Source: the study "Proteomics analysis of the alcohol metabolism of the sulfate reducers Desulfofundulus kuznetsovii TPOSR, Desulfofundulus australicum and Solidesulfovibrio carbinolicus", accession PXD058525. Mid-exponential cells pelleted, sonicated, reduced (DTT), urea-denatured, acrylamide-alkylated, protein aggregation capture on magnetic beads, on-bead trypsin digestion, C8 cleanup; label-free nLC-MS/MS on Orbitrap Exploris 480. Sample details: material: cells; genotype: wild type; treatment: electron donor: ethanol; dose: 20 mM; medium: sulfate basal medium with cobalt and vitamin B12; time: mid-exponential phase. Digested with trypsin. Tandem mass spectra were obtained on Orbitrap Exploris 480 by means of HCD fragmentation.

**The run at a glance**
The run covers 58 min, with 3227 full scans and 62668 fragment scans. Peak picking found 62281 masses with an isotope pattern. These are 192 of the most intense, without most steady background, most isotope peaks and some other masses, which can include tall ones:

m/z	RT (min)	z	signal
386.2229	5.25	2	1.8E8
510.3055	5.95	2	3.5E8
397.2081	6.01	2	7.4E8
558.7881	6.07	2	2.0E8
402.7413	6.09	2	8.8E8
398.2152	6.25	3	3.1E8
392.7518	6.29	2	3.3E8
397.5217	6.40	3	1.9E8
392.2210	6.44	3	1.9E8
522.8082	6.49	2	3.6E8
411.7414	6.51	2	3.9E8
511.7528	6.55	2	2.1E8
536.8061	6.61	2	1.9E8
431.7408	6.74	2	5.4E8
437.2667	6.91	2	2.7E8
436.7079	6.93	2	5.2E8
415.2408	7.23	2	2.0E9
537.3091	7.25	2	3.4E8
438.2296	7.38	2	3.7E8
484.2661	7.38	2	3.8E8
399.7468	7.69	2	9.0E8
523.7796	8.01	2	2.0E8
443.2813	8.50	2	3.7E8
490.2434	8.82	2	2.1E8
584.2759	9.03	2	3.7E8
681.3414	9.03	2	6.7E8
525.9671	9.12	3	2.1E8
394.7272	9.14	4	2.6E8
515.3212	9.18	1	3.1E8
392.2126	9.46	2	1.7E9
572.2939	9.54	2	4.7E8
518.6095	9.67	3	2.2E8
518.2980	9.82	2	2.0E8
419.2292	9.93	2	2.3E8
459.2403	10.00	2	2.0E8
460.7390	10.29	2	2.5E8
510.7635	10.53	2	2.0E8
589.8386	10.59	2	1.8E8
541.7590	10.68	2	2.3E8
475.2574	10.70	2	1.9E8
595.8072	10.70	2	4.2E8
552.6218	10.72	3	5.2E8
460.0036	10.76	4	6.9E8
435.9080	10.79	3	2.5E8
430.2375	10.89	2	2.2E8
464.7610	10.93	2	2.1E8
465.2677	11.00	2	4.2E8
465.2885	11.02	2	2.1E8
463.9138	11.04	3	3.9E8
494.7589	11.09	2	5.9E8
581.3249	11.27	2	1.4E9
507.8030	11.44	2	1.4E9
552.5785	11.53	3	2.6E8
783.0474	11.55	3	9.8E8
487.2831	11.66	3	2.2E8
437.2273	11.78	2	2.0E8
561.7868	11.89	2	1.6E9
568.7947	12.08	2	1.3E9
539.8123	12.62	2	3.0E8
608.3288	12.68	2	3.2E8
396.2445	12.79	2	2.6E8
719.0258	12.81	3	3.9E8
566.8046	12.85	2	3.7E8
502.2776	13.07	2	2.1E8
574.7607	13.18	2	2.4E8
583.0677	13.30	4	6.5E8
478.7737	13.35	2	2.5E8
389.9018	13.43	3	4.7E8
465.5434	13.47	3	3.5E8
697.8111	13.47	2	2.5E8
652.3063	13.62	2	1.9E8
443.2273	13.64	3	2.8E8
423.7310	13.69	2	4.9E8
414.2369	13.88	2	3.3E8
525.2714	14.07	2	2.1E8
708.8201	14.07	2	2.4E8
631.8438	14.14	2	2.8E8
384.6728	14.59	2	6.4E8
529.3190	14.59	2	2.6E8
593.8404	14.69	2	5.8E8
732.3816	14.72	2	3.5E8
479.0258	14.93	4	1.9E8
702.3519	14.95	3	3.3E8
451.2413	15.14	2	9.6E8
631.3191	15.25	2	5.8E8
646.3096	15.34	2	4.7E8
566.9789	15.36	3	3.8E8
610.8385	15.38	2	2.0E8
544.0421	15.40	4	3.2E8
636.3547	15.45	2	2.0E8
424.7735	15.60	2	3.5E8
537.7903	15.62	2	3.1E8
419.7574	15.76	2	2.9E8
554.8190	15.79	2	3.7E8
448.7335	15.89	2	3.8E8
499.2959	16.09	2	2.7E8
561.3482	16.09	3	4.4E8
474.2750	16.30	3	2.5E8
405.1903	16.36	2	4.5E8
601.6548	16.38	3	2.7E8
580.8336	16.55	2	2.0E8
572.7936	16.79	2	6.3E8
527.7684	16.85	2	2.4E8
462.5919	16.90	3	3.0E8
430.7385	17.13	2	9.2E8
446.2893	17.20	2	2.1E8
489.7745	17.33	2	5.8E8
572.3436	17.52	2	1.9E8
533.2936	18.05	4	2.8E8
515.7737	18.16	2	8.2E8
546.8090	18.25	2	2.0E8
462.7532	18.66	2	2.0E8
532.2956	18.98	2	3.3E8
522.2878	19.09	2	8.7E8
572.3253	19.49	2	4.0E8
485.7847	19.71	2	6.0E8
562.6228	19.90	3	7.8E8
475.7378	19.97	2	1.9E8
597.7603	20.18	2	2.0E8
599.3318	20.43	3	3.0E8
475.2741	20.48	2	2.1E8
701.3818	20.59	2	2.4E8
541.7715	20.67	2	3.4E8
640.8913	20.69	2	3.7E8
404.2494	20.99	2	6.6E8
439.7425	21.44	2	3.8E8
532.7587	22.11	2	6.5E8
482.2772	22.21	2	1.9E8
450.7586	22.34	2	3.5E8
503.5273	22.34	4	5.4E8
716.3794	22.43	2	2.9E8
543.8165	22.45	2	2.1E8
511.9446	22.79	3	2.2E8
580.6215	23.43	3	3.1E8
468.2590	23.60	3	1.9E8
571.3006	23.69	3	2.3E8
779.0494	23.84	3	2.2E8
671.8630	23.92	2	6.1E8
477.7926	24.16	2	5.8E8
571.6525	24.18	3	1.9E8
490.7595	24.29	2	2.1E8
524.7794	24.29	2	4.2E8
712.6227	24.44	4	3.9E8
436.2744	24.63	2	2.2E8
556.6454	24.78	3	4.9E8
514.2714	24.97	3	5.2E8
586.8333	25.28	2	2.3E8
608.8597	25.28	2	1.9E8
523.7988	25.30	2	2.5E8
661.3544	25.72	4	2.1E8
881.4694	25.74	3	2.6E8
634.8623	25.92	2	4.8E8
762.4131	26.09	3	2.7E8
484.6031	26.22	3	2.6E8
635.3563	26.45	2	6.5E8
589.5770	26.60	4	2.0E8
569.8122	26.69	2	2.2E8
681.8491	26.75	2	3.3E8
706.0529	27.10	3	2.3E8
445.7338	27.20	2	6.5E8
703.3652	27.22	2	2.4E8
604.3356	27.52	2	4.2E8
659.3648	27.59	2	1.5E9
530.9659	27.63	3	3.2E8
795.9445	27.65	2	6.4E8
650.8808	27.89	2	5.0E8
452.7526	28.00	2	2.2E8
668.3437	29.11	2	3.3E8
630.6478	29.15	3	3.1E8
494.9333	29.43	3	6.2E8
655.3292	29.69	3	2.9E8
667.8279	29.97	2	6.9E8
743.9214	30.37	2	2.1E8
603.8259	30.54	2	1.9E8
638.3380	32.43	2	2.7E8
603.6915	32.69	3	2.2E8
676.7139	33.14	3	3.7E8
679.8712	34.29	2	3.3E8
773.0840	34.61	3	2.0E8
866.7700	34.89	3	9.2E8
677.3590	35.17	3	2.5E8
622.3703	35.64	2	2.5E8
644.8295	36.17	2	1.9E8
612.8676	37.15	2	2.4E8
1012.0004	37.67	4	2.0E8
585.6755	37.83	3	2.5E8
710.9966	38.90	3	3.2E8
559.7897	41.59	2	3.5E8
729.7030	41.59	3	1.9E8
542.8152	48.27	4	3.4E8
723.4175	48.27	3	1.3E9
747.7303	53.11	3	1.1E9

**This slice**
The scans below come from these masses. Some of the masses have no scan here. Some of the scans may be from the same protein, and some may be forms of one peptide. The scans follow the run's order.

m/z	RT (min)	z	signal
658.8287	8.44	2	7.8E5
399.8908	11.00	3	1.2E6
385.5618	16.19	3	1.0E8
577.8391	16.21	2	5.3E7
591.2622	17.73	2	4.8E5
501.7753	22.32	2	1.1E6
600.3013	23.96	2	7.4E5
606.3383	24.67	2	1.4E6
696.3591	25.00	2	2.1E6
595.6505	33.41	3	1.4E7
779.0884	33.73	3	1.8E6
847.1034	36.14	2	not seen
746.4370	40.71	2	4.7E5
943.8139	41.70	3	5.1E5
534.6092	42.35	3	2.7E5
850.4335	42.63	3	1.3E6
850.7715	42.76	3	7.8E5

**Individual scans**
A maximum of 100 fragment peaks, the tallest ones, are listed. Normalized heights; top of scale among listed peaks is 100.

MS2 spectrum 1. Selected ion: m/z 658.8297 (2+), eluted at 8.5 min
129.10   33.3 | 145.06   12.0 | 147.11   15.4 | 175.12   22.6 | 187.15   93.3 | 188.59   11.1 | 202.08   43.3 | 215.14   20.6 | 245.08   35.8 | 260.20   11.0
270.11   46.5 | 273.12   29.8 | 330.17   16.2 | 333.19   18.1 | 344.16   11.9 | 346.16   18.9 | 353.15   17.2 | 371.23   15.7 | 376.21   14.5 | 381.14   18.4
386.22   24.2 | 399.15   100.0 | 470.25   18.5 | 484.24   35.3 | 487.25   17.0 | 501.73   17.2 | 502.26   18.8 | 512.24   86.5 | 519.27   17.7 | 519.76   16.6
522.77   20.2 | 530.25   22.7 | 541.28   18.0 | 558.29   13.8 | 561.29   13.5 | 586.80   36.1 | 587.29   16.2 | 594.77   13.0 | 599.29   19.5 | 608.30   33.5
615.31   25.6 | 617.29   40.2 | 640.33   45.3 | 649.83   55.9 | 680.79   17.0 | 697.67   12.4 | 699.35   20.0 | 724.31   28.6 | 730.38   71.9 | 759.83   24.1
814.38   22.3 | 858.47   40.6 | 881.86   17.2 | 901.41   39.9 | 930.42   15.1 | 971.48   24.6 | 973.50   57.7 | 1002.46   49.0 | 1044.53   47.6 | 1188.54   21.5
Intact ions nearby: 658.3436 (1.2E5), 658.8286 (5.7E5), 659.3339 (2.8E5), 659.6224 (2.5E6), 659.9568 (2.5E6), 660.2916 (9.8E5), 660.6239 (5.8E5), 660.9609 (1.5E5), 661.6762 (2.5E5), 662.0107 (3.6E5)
Proposed peptide: SGGAADKIDRPET
Chance of being right: 0.99
From: Transcriptional regulator (C3Y92_05955, A0A4P6HZH7, Solidesulfovibrio carbinolicus)
Ions assigned:
- y6, 730.38
- y8, 973.50
- precursor-H2O++, 649.83
- y9, 1044.53
- b3, 202.08
- y7, 858.47
- y5, 617.29
- y11++, 586.80
- b4, 273.12
- y12++, 615.31
- b10, 971.48
- y9++, 522.77
- b12++, 599.29
- y3, 346.16
- y4, 502.26
- y8++, 487.25
- b7, 587.29
- y10++, 558.29
- b2, 145.06
- b5, 344.16
Apparently also in the isolation window: TLDEASGDGETSDSAAHASR [z=3] - y1 175.12, b2 215.14, b3 330.17, y3 333.19, y4 470.25, b5 530.25, y5 541.28, y7 699.35, y8 814.38, y9 901.41, y10 1002.46

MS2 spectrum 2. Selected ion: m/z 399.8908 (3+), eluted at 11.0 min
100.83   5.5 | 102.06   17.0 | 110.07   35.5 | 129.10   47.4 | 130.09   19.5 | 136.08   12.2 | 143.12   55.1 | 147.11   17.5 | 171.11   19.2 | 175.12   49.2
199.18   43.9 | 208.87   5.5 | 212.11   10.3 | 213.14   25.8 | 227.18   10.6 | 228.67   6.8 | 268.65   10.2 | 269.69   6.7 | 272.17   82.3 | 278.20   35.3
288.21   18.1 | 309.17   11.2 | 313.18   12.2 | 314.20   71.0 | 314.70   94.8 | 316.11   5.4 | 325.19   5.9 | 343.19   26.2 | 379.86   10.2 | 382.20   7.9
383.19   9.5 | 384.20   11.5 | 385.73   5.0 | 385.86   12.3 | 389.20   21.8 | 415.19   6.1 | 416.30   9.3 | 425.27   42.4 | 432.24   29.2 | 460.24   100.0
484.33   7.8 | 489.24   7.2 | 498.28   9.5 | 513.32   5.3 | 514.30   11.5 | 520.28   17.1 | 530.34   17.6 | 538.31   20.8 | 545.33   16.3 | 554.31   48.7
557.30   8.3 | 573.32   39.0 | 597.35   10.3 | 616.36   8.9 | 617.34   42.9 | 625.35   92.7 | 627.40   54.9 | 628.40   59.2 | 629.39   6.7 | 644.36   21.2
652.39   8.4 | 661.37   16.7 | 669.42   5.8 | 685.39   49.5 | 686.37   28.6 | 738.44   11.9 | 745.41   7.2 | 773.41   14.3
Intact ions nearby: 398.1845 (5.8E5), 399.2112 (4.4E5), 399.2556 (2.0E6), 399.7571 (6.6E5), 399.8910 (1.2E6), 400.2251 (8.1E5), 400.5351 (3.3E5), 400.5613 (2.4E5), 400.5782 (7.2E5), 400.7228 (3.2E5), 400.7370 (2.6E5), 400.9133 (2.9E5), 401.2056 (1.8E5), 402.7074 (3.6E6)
Proposed peptide: RTMAIAEHLR
Chance of being right: 0.99
From: Glycosyltransferase (C3Y92_14250, A0A4P6HMB3, Solidesulfovibrio carbinolicus)
Ions assigned:
- b4, 460.24
- y5, 625.35
- y1, 175.12
- y4, 554.31
- y3, 425.27
- b5, 573.32
- immonium H, 110.07
- a4, 432.24
- y3++, 213.14
- b3, 389.20
- b6, 644.36
- y2, 288.21
- immonium E, 102.06
- a5, 545.33
- b7, 773.41
- y5++, 313.18
- y6, 738.44
- y4-H2O++, 268.65
- a6, 616.36
- a7, 745.41

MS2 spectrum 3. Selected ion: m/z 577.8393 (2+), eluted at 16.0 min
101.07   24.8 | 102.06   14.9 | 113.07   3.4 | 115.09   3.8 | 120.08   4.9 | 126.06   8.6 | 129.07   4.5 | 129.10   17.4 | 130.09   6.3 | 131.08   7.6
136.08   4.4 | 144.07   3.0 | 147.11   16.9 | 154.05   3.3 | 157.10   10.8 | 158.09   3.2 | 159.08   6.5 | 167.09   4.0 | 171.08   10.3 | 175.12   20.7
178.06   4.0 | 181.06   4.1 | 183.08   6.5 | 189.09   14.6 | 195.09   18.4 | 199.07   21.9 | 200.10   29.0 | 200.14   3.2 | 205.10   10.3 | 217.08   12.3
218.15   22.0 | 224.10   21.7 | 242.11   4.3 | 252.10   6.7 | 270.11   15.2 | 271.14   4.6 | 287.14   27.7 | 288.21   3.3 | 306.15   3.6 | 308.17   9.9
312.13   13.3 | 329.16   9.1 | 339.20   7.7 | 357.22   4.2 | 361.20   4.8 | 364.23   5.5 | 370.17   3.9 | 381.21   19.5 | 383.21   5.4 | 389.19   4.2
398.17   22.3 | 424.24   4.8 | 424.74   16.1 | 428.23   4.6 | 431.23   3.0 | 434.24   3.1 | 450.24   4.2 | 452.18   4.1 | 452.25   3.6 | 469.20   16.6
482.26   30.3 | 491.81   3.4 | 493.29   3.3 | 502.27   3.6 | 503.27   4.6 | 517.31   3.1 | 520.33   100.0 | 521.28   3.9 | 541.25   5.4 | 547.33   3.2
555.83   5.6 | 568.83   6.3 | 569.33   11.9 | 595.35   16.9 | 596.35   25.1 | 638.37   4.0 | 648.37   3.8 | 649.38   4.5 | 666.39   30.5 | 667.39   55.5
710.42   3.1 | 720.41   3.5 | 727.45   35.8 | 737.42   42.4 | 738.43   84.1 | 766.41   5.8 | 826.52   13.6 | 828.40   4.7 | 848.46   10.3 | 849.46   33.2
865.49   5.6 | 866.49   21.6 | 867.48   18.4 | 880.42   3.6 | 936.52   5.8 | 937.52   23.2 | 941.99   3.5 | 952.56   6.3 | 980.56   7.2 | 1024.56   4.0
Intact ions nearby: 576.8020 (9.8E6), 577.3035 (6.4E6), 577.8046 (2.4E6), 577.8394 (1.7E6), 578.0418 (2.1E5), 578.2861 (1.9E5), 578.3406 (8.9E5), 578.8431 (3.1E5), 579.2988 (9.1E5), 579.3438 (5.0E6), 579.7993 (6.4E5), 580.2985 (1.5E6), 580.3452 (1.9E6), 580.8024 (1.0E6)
Proposed peptide: DGRVPLQTLR
Chance of being right: 0.99
From: Small ribosomal subunit protein uS3 (rpsC, A0A4P6HMI5, Solidesulfovibrio carbinolicus)
Ions assigned:
- y9++, 520.33
- a7, 738.43
- y6, 727.45
- b8-H2O, 849.46
- b9-NH3++, 482.26
- immonium Q, 101.07
- y1, 175.12
- b8, 867.48
- y7, 826.52
- b3-NH3, 312.13
- precursor-NH3++, 569.33
- b3, 329.16
- internal-PLQ, 339.20
- b9, 980.56
- precursor-H2O++, 568.83
- b7, 766.41
- y6++, 364.23
- b4, 428.23
- b6, 638.37
- y8++, 491.81
- y2, 288.21
- y1-NH3, 158.09
- y6-NH3, 710.42
- y4, 517.31
- b8++, 434.24
Apparently also in the isolation window: ESAQAALTYAK [z=2] - y1 147.11, b2 217.08, y2 218.15, y3 381.21, y5 595.35, y6 666.39, y7 737.42, y9 936.52

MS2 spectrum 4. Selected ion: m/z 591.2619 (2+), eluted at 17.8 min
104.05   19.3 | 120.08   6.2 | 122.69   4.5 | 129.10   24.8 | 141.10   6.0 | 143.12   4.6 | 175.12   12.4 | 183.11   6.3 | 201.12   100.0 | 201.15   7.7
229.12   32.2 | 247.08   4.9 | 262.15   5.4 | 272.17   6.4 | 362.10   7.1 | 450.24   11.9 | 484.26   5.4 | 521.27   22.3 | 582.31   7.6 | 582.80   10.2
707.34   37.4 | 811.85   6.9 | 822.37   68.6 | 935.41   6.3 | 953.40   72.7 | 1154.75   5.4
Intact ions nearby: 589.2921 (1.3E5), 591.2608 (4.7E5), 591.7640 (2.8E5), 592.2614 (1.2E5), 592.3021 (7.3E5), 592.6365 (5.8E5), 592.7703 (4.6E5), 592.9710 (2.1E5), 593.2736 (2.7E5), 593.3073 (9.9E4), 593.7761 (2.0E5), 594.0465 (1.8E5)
Proposed peptide: DIMDDAASTSR
Chance of being right: 0.99
From: Glycosyltransferase (C3Y92_14250, A0A4P6HMB3, Solidesulfovibrio carbinolicus)
Ions assigned:
- a2, 201.12
- y9, 953.40
- y8, 822.37
- y7, 707.34
- b2, 229.12
- y5, 521.27
- immonium M, 104.05
- y1, 175.12
- y4, 450.24
- internal-MDD, 362.10
- y2, 262.15
- internal-MD, 247.08

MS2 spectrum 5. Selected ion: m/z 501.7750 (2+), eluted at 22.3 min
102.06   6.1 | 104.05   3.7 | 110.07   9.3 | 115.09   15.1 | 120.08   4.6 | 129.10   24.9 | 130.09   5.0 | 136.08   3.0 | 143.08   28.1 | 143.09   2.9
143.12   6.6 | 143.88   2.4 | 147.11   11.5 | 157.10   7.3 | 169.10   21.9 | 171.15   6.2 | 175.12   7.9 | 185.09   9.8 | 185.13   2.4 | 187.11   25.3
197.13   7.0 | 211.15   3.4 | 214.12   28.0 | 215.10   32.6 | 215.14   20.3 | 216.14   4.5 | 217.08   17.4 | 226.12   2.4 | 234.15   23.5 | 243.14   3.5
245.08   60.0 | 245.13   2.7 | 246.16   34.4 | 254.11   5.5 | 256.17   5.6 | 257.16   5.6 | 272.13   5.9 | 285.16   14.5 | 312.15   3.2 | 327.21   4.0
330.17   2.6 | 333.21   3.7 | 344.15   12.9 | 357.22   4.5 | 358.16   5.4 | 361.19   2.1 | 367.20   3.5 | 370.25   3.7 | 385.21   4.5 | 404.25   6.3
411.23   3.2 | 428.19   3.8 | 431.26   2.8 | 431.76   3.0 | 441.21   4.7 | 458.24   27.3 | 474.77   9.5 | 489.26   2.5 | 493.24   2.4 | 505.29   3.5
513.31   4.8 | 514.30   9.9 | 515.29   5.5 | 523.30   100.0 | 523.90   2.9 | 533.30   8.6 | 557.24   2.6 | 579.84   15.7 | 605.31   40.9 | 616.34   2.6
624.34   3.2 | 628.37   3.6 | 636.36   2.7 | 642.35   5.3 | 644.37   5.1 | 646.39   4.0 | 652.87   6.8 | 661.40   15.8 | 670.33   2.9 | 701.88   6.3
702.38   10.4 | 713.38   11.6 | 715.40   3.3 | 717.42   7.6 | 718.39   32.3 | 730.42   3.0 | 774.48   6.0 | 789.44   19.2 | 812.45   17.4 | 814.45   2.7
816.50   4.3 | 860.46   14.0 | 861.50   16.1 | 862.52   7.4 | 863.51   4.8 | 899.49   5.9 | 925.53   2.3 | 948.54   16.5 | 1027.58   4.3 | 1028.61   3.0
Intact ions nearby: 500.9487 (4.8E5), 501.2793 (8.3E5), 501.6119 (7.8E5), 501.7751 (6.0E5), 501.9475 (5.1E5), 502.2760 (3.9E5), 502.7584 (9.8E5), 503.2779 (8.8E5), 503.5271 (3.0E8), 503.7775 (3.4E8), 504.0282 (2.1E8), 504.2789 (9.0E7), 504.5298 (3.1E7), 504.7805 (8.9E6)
Proposed peptide: AAAALFPDAR
Chance of being right: 0.99
From: FAD/FMN-containing dehydrogenase (C3Y92_06635, A0A4P6HIN6, Solidesulfovibrio carbinolicus)
Ions assigned:
- y5, 605.31
- y2, 246.16
- y6, 718.39
- b2, 143.08
- b3, 214.12
- y4, 458.24
- y7, 789.44
- a2, 115.09
- b4, 285.16
- y8, 860.46
- y1, 175.12
- a4, 257.16
- internal-AAL, 256.17
- y4-NH3, 441.21
- immonium F, 120.08
- internal-AAAL, 327.21
- b7-H2O, 624.34
- y3, 361.19
Apparently also in the isolation window: VDELPSSIKEAVSK [z=3] - y1 147.11, b2 215.10, y2 234.15, y3 333.21, b3 344.15, y4 404.25, y5 533.30, y6 661.40, y7 774.48, y8 861.50, y9 948.54

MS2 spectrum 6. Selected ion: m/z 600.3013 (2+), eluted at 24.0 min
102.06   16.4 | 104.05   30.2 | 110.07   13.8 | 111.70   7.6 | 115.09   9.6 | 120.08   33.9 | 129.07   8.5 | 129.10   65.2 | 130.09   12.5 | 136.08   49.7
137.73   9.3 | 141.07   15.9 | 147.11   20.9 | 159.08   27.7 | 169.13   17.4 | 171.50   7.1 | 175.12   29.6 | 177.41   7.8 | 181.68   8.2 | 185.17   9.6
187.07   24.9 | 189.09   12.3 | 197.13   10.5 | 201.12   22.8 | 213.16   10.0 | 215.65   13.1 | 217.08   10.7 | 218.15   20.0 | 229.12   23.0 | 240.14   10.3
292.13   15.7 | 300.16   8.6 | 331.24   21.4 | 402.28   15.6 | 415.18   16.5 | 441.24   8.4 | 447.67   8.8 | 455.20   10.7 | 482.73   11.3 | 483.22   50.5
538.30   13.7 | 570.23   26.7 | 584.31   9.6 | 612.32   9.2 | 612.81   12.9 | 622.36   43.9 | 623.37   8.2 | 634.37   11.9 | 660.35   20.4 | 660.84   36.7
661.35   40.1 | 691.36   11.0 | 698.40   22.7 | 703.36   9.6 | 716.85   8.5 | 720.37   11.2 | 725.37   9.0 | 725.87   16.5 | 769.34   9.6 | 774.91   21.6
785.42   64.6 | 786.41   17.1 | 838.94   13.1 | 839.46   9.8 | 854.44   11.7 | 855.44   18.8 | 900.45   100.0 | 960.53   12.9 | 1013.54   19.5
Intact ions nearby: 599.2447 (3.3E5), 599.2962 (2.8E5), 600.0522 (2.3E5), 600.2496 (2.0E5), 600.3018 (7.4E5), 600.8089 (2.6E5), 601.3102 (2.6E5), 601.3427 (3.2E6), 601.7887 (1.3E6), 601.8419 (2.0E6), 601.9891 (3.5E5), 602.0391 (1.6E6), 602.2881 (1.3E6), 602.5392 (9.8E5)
Proposed peptide: ADIDYGYAIAK
Chance of being right: 0.90
From: Small ribosomal subunit protein uS3 (rpsC, A0A4P6HMI5, Solidesulfovibrio carbinolicus)
Ions assigned:
- y8, 900.45
- y1-H2O, 129.10
- y7, 785.42
- immonium Y, 136.08
- y6, 622.36
- a2, 159.08
- b2, 187.07
- y2-NH3, 201.12
- y3, 331.24
- y1, 147.11
- y2, 218.15
- y9, 1013.54
- b4, 415.18
- internal-GYA, 292.13
- y4, 402.28
- y1-NH3, 130.09
- internal-YGYA, 455.20
- b3, 300.16

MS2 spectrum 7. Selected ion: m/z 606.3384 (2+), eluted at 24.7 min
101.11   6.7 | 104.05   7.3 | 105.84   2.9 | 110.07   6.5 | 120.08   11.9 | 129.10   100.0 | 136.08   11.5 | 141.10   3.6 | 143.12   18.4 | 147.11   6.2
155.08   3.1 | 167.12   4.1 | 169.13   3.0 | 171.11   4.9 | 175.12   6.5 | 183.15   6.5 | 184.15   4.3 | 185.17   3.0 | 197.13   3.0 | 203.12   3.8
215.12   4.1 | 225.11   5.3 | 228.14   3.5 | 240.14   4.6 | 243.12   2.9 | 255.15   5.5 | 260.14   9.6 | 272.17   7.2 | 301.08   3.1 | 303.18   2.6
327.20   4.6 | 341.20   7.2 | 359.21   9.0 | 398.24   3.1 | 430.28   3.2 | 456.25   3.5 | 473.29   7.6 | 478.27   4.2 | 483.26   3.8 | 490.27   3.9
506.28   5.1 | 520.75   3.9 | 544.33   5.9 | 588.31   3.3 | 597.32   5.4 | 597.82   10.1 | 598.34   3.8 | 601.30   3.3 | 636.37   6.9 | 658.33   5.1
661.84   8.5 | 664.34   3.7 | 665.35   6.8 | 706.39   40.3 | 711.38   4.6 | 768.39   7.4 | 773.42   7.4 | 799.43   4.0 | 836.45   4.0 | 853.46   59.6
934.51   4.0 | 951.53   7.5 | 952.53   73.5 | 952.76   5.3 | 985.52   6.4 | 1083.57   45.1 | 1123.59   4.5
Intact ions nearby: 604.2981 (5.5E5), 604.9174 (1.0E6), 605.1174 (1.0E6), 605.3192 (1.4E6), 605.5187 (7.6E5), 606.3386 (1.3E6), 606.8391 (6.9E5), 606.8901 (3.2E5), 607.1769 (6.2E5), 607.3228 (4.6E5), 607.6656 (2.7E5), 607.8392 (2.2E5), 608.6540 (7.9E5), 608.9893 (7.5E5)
Proposed peptide: KMVFTGYIPR
Chance of being right: 0.99
From: Glycosyltransferase (C3Y92_14250, A0A4P6HMB3, Solidesulfovibrio carbinolicus)
Ions assigned:
- y8, 952.53
- y7, 853.46
- y9, 1083.57
- y6, 706.39
- immonium F, 120.08
- immonium Y, 136.08
- b2, 260.14
- b3, 359.21
- immonium M, 104.05
- b3-H2O, 341.20
- y2, 272.17
- a1, 101.11
- y1, 175.12
- y2-NH3, 255.15
- b4, 506.28
- b2-NH3, 243.12
- y5++, 303.18

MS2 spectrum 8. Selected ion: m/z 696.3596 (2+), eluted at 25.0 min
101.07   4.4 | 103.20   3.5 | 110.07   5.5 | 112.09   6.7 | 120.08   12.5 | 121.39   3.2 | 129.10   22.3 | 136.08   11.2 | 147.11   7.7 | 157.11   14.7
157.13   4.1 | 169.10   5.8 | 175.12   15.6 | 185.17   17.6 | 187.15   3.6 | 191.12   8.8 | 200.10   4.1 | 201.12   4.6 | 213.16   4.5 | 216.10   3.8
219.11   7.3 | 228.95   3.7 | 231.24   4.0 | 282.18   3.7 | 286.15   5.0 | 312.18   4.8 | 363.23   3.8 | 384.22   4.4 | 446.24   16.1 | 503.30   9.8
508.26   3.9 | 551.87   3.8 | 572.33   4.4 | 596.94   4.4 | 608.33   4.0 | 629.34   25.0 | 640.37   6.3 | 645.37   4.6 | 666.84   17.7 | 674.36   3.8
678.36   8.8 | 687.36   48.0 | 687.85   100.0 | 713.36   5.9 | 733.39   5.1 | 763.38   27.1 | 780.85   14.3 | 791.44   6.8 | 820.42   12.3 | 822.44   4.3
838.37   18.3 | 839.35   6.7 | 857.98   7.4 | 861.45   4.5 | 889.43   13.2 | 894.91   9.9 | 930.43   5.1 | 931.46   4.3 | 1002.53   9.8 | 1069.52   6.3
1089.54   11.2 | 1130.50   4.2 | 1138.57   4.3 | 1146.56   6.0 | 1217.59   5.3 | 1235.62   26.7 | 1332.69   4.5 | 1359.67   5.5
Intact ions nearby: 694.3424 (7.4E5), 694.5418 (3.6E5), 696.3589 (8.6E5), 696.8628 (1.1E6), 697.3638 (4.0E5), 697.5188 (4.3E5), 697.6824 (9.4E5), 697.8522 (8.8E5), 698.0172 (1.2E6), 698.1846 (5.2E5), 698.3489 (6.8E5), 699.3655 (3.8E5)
Proposed peptide: RPFIDMELSQR
Chance of being right: 0.90
From: FAD/FMN-containing dehydrogenase (C3Y92_06635, A0A4P6HIN6, Solidesulfovibrio carbinolicus)
Ions assigned:
- precursor-NH3++, 687.85
- precursor-H2O++, 687.36
- y6, 763.38
- y10, 1235.62
- b5, 629.34
- y1, 175.12
- y1-H2O, 157.11
- b7, 889.43
- immonium F, 120.08
- b9, 1089.54
- y4, 503.30
- b8, 1002.53
- immonium R-NH3, 112.09
- b10, 1217.59
- y2-NH3, 286.15
- internal-LS, 201.12
- immonium Q, 101.07
- y9, 1138.57
Apparently also in the isolation window: LAGHEAVIYDPAEKLGGKISSSIPSSR [z=4] - y4 446.24, b5 508.26, b7 678.36, y7 733.39, b8 791.44, y8 820.42

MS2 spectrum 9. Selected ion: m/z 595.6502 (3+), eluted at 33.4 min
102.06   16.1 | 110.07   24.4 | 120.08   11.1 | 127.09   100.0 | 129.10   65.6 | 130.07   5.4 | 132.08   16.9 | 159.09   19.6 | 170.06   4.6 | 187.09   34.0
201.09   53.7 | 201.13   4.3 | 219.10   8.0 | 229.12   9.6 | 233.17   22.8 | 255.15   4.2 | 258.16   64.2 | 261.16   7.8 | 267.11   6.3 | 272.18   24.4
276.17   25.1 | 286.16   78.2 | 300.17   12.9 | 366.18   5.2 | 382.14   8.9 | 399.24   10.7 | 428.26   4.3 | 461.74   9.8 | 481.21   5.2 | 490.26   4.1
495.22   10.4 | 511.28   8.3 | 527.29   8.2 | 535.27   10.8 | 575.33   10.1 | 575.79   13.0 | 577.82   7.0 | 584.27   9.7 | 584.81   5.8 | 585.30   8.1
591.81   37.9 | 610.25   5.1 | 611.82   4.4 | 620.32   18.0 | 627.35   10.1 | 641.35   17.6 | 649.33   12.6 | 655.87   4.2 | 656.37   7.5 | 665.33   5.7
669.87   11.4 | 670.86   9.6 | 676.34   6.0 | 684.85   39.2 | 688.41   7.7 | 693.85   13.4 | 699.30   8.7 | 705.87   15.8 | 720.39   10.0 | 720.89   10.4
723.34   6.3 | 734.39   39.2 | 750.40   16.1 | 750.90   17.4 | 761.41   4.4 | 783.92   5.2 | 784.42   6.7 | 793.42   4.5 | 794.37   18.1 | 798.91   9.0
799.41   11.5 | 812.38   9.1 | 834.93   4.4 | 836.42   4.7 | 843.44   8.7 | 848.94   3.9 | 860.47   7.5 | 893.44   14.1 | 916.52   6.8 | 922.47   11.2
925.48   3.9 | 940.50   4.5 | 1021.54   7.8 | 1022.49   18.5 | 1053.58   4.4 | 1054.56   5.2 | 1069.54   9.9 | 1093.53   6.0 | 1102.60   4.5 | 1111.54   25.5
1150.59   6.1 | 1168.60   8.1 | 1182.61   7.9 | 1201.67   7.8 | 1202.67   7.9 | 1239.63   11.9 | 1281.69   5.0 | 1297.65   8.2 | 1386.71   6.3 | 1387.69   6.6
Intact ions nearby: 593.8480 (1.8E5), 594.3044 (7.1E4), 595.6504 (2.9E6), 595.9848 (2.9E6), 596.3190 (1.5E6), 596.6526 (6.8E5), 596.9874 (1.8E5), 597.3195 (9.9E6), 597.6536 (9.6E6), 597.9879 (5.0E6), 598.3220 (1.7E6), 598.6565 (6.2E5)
Proposed peptide: VWIFKGEILDHEVEA
Chance of being right: 0.99
From: Small ribosomal subunit protein uS3 (rpsC, A0A4P6HMI5, Solidesulfovibrio carbinolicus)
Ions assigned:
- b2, 286.16
- a2, 258.16
- y2-H2O, 201.09
- y12-H2O++, 684.85
- b12++, 734.39
- y10, 1111.54
- immonium H, 110.07
- immonium W, 159.09
- y7-H2O, 794.37
- y11++, 620.32
- y13++ M+1, 750.90
- immonium E, 102.06
- y13++, 750.40
- y12++, 693.85
- y11, 1239.63
- b11++, 669.87
- immonium F, 120.08
- b3, 399.24
- internal-LDHE, 495.22
- y5, 584.27
- y7, 812.38
- internal-DHE, 382.14
- y6, 699.30
- y14++, 843.44
- y2, 219.10
- b10 M+1, 1202.67
- b10, 1201.67
- b7, 860.47
- b13++ M+1, 784.42
- y12, 1386.71
- y10-H2O, 1093.53
- b13++, 783.92
- internal-LDH, 366.18
- internal-DHEV, 481.21
- internal-KGEI, 428.26
- y8, 925.48

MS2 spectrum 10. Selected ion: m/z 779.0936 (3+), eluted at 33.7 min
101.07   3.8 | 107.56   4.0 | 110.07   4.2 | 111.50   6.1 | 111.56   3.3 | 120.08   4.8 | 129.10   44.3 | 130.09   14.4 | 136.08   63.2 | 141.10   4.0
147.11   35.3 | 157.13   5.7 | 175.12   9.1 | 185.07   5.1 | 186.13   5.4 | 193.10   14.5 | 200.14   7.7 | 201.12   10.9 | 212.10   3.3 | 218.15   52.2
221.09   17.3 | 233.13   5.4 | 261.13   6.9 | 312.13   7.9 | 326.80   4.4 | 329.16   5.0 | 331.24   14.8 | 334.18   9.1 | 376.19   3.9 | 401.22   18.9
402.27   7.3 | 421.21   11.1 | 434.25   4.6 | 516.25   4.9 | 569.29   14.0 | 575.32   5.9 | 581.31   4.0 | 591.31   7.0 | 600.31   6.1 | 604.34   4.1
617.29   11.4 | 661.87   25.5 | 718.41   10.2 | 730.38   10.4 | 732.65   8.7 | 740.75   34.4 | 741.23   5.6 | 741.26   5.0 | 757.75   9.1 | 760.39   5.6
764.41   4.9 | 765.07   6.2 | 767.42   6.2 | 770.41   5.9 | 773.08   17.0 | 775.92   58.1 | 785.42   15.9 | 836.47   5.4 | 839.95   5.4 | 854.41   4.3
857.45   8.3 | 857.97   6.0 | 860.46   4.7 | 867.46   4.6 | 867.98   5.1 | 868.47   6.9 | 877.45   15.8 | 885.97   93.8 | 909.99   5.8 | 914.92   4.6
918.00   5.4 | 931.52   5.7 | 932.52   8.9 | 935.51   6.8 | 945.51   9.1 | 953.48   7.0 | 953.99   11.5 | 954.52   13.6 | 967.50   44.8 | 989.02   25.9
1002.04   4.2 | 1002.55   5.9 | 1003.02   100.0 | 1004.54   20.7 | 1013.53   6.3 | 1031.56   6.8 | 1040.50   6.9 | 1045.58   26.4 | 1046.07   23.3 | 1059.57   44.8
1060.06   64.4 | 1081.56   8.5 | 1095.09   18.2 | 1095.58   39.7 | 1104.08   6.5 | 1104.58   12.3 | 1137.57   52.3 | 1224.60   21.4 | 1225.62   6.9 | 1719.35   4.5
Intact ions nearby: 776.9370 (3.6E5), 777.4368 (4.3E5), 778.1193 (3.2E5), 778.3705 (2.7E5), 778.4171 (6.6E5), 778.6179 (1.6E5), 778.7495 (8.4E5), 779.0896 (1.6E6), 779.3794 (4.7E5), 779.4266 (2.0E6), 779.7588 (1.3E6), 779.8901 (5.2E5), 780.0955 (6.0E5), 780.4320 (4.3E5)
Against scan 6, the neutral mass is about 1135.67 Da heavier. Shared peaks include that scan's y1, y2, y3, y4, y7 and y9.
Proposed peptide: DGRVPLQTLRADIDYGYAIAK
Chance of being right: 0.99
From: Small ribosomal subunit protein uS3 (rpsC, A0A4P6HMI5, Solidesulfovibrio carbinolicus)
Ions assigned:
- b18++, 1003.02
- b16++, 885.97
- immonium Y, 136.08
- b14++, 775.92
- y2, 218.15
- b17++, 967.50
- b19++, 1059.57
- y1-H2O, 129.10
- b20++ M+1, 1095.58
- y1, 147.11
- y20+++, 740.75
- b12++, 661.87
- b20++, 1095.09
- precursor-H2O+++, 773.08
- y7, 785.42
- b16-NH3++, 877.45
- y3, 331.24
- y1-NH3, 130.09
- y17++, 954.52
- y2-NH3, 201.12
- b13++, 718.41
- y17-H2O++, 945.51
- b15++, 857.45
- b3-NH3, 312.13
- y2-H2O, 200.14
- y4, 402.27
- y9, 1013.53
- b14-NH3++, 767.42
- y11++, 600.31
- b3, 329.16
- b8++, 434.25
- immonium Q, 101.07
Apparently also in the isolation window: GYLSPYFITDPER [z=2] - y1 175.12, b2 221.09, b3 334.18, y3 401.22, b4 421.21, y4 516.25, y5 617.29, y6 730.38, y9 1137.57, y10 1224.60

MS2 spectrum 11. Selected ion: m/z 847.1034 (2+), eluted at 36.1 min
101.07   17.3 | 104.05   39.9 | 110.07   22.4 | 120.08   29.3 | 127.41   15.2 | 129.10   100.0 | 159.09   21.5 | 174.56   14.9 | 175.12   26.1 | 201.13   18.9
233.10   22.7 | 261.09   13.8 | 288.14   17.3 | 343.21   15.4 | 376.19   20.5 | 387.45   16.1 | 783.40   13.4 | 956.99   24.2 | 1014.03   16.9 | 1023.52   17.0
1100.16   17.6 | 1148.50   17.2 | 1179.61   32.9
Proposed peptide: not identified

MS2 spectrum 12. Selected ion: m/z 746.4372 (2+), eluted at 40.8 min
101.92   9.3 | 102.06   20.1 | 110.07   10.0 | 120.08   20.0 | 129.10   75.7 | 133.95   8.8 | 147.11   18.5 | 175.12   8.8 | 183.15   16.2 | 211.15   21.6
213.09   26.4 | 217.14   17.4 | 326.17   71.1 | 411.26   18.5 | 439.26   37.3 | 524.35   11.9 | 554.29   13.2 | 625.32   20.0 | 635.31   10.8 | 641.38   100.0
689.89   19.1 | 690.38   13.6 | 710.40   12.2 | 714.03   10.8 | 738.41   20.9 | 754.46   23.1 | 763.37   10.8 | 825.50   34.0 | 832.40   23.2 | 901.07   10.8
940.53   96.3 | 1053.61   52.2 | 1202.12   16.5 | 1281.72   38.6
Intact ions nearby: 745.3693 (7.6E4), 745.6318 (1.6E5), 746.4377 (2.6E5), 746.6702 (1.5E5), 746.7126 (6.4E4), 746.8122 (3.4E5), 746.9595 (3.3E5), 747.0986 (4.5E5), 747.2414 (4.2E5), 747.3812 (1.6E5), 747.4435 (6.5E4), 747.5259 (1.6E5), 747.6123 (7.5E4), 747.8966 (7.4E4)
Proposed peptide: IPDLIDALPALGQR
Chance of being right: 0.99
From: FAD/FMN-containing dehydrogenase (C3Y92_06635, A0A4P6HIN6, Solidesulfovibrio carbinolicus)
Ions assigned:
- y6, 641.38
- y9, 940.53
- b3, 326.17
- y10, 1053.61
- y12, 1281.72
- b4, 439.26
- y8, 825.50
- internal-PD, 213.09
- y7, 754.46
- b2, 211.15
- b7, 738.41
- internal-PDLIDA, 625.32
- y13++, 689.89
- a4, 411.26
- a2, 183.15
- internal-PDLID, 554.29
- y1, 175.12

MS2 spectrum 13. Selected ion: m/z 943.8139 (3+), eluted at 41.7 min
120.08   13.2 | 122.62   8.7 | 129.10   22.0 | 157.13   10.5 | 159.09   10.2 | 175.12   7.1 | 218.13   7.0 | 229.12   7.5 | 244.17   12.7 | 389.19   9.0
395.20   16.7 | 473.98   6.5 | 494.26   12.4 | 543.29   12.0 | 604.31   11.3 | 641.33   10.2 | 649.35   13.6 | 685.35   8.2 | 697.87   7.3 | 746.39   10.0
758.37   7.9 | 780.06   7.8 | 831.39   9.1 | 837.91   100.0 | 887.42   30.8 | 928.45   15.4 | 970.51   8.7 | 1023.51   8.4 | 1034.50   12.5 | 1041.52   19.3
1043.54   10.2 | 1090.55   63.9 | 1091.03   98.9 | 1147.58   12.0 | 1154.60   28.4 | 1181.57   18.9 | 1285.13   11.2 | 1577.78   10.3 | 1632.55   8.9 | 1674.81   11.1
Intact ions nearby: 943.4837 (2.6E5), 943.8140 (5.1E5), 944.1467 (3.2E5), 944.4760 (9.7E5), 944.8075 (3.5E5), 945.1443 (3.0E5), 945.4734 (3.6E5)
Proposed peptide: DAAAKDDAGLLIPPEAVFFPADAGDVSR as its M+1 isotope
Chance of being right: 0.90
From: FAD/FMN-containing dehydrogenase (C3Y92_06635, A0A4P6HIN6, Solidesulfovibrio carbinolicus)
Ions assigned:
- y16++, 837.91
- y9, 887.42
- b12, 1154.60
- b11, 1041.52
- y11, 1181.57
- internal-PPEA, 395.20
- b10, 928.45
- immonium F, 120.08
- y10, 1034.50
- internal-PPEAV, 494.26
- y6, 604.31
- y16, 1674.81
- y15, 1577.78
- internal-PPEAVF, 641.33
- b11-H2O, 1023.51
- y1, 175.12

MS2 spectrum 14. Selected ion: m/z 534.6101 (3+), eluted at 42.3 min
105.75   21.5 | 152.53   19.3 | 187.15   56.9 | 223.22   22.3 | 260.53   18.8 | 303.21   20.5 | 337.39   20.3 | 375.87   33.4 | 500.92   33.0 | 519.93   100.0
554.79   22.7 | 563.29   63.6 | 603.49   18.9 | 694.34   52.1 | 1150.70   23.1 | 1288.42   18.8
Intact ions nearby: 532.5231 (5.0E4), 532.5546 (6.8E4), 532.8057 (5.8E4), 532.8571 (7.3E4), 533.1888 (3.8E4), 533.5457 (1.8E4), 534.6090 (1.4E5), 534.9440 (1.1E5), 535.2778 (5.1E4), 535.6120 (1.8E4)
Proposed peptide: unknown

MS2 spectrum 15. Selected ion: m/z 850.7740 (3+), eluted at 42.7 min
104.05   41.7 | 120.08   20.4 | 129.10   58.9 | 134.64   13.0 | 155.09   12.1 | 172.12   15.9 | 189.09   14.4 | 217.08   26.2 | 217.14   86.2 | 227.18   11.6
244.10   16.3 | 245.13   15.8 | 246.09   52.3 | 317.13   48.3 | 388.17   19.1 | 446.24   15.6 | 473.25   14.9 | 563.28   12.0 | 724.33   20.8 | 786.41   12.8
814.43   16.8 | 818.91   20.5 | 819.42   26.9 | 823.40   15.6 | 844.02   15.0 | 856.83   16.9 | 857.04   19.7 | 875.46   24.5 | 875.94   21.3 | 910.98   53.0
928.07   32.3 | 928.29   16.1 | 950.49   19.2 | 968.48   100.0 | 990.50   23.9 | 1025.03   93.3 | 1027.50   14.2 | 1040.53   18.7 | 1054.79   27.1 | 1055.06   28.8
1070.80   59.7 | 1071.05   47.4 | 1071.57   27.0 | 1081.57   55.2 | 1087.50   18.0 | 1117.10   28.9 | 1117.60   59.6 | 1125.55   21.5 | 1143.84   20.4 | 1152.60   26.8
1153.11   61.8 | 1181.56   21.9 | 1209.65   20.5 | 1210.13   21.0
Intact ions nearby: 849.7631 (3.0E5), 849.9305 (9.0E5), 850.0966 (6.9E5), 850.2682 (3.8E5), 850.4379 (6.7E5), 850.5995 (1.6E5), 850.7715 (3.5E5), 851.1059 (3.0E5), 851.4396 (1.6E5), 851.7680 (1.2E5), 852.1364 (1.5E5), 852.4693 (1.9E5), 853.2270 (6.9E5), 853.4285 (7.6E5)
Proposed peptide: MNAALLDALGRELGPGFVYDEAAR as its M+1 isotope
Chance of being right: 0.99
From: FAD/FMN-containing dehydrogenase (C3Y92_06635, A0A4P6HIN6, Solidesulfovibrio carbinolicus)
Ions assigned:
- y18++, 968.48
- y19++, 1025.03
- y22++ M+1, 1153.11
- y21++ M+1, 1117.60
- y20++, 1081.57
- y17++, 910.98
- b2, 246.09
- b3, 317.13
- immonium M, 104.05
- y21++, 1117.10
- y15++ M+1, 819.42
- y22++, 1152.60
- y16++, 875.46
- y11, 1181.56
- y6, 724.33
- y23++, 1209.65
- y15++, 818.91
- immonium F, 120.08
- b4, 388.17
- y4, 446.24
- y7, 823.40
- y9, 1027.50

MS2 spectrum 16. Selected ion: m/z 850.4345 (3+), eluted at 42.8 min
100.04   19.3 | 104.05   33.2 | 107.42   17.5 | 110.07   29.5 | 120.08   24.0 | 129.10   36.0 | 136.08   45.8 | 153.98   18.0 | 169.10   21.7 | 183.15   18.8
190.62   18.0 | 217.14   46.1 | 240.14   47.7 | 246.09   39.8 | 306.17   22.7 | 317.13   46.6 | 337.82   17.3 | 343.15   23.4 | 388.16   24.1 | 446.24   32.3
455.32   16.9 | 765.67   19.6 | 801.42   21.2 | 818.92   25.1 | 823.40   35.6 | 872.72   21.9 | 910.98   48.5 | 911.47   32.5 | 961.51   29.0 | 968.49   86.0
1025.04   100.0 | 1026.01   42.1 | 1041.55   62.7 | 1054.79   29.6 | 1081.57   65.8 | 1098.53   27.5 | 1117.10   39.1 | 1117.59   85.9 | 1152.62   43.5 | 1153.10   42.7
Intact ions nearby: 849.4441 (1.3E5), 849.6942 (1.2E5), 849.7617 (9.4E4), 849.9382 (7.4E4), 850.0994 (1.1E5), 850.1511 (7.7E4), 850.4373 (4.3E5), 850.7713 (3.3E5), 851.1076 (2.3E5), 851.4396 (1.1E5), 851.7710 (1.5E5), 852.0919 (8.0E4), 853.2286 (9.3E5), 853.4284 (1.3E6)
Proposed peptide: MNAALLDALGRELGPGFVYDEAAR
Chance of being right: 0.90
From: FAD/FMN-containing dehydrogenase (C3Y92_06635, A0A4P6HIN6, Solidesulfovibrio carbinolicus)
Ions assigned:
- y19++, 1025.04
- y18++, 968.49
- y21++ M+1, 1117.59
- y20++, 1081.57
- y17++, 910.98
- b3, 317.13
- immonium Y, 136.08
- y22++, 1152.62
- b2, 246.09
- y21++, 1117.10
- y7, 823.40
- immonium M, 104.05
- y4, 446.24
- y15++, 818.92
- b4, 388.16
- immonium F, 120.08

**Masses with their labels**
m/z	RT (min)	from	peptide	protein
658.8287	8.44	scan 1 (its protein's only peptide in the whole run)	SGGAADKIDRPET	Transcriptional regulator (A0A4P6HZH7) (rests on one peptide)
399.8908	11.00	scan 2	RTMAIAEHLR	Glycosyltransferase (A0A4P6HMB3)
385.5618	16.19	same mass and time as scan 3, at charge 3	DGRVPLQTLR	rpsC
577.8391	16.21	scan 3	DGRVPLQTLR	rpsC
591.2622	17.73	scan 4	DIMDDAASTSR	Glycosyltransferase (A0A4P6HMB3)
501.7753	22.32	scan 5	AAAALFPDAR	FAD/FMN-containing dehydrogenase (A0A4P6HIN6)
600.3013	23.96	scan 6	ADIDYGYAIAK	rpsC
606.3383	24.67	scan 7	KMVFTGYIPR	Glycosyltransferase (A0A4P6HMB3)
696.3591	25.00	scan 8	RPFIDMELSQR	FAD/FMN-containing dehydrogenase (A0A4P6HIN6)
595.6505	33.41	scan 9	VWIFKGEILDHEVEA	rpsC
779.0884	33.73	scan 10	DGRVPLQTLRADIDYGYAIAK	rpsC
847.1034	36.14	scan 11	no label	-
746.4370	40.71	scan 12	IPDLIDALPALGQR	FAD/FMN-containing dehydrogenase (A0A4P6HIN6)
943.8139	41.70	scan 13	DAAAKDDAGLLIPPEAVFFPADAGDVSR as its M+1 isotope	FAD/FMN-containing dehydrogenase (A0A4P6HIN6)
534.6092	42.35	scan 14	no label	-
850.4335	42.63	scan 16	MNAALLDALGRELGPGFVYDEAAR	FAD/FMN-containing dehydrogenase (A0A4P6HIN6)
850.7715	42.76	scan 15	MNAALLDALGRELGPGFVYDEAAR as its M+1 isotope	FAD/FMN-containing dehydrogenase (A0A4P6HIN6)

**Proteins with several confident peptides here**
- Scans 2, 4 and 7: 3 peptides of Glycosyltransferase (C3Y92_14250, A0A4P6HMB3, Solidesulfovibrio carbinolicus). These scans cover residues 24-33, 140-150 and 192-201 of its 410 residues.
- Scans 3, 6, 9 and 10: 4 peptides of Small ribosomal subunit protein uS3 (rpsC, A0A4P6HMI5, Solidesulfovibrio carbinolicus). These scans cover residues 169-189 and 199-213 of its 213 residues.
- Scans 5, 8, 12, 13, 15 and 16: 5 peptides of FAD/FMN-containing dehydrogenase (C3Y92_06635, A0A4P6HIN6, Solidesulfovibrio carbinolicus). These scans cover residues 1-52, 219-228, 346-359 and 418-428 of its 453 residues.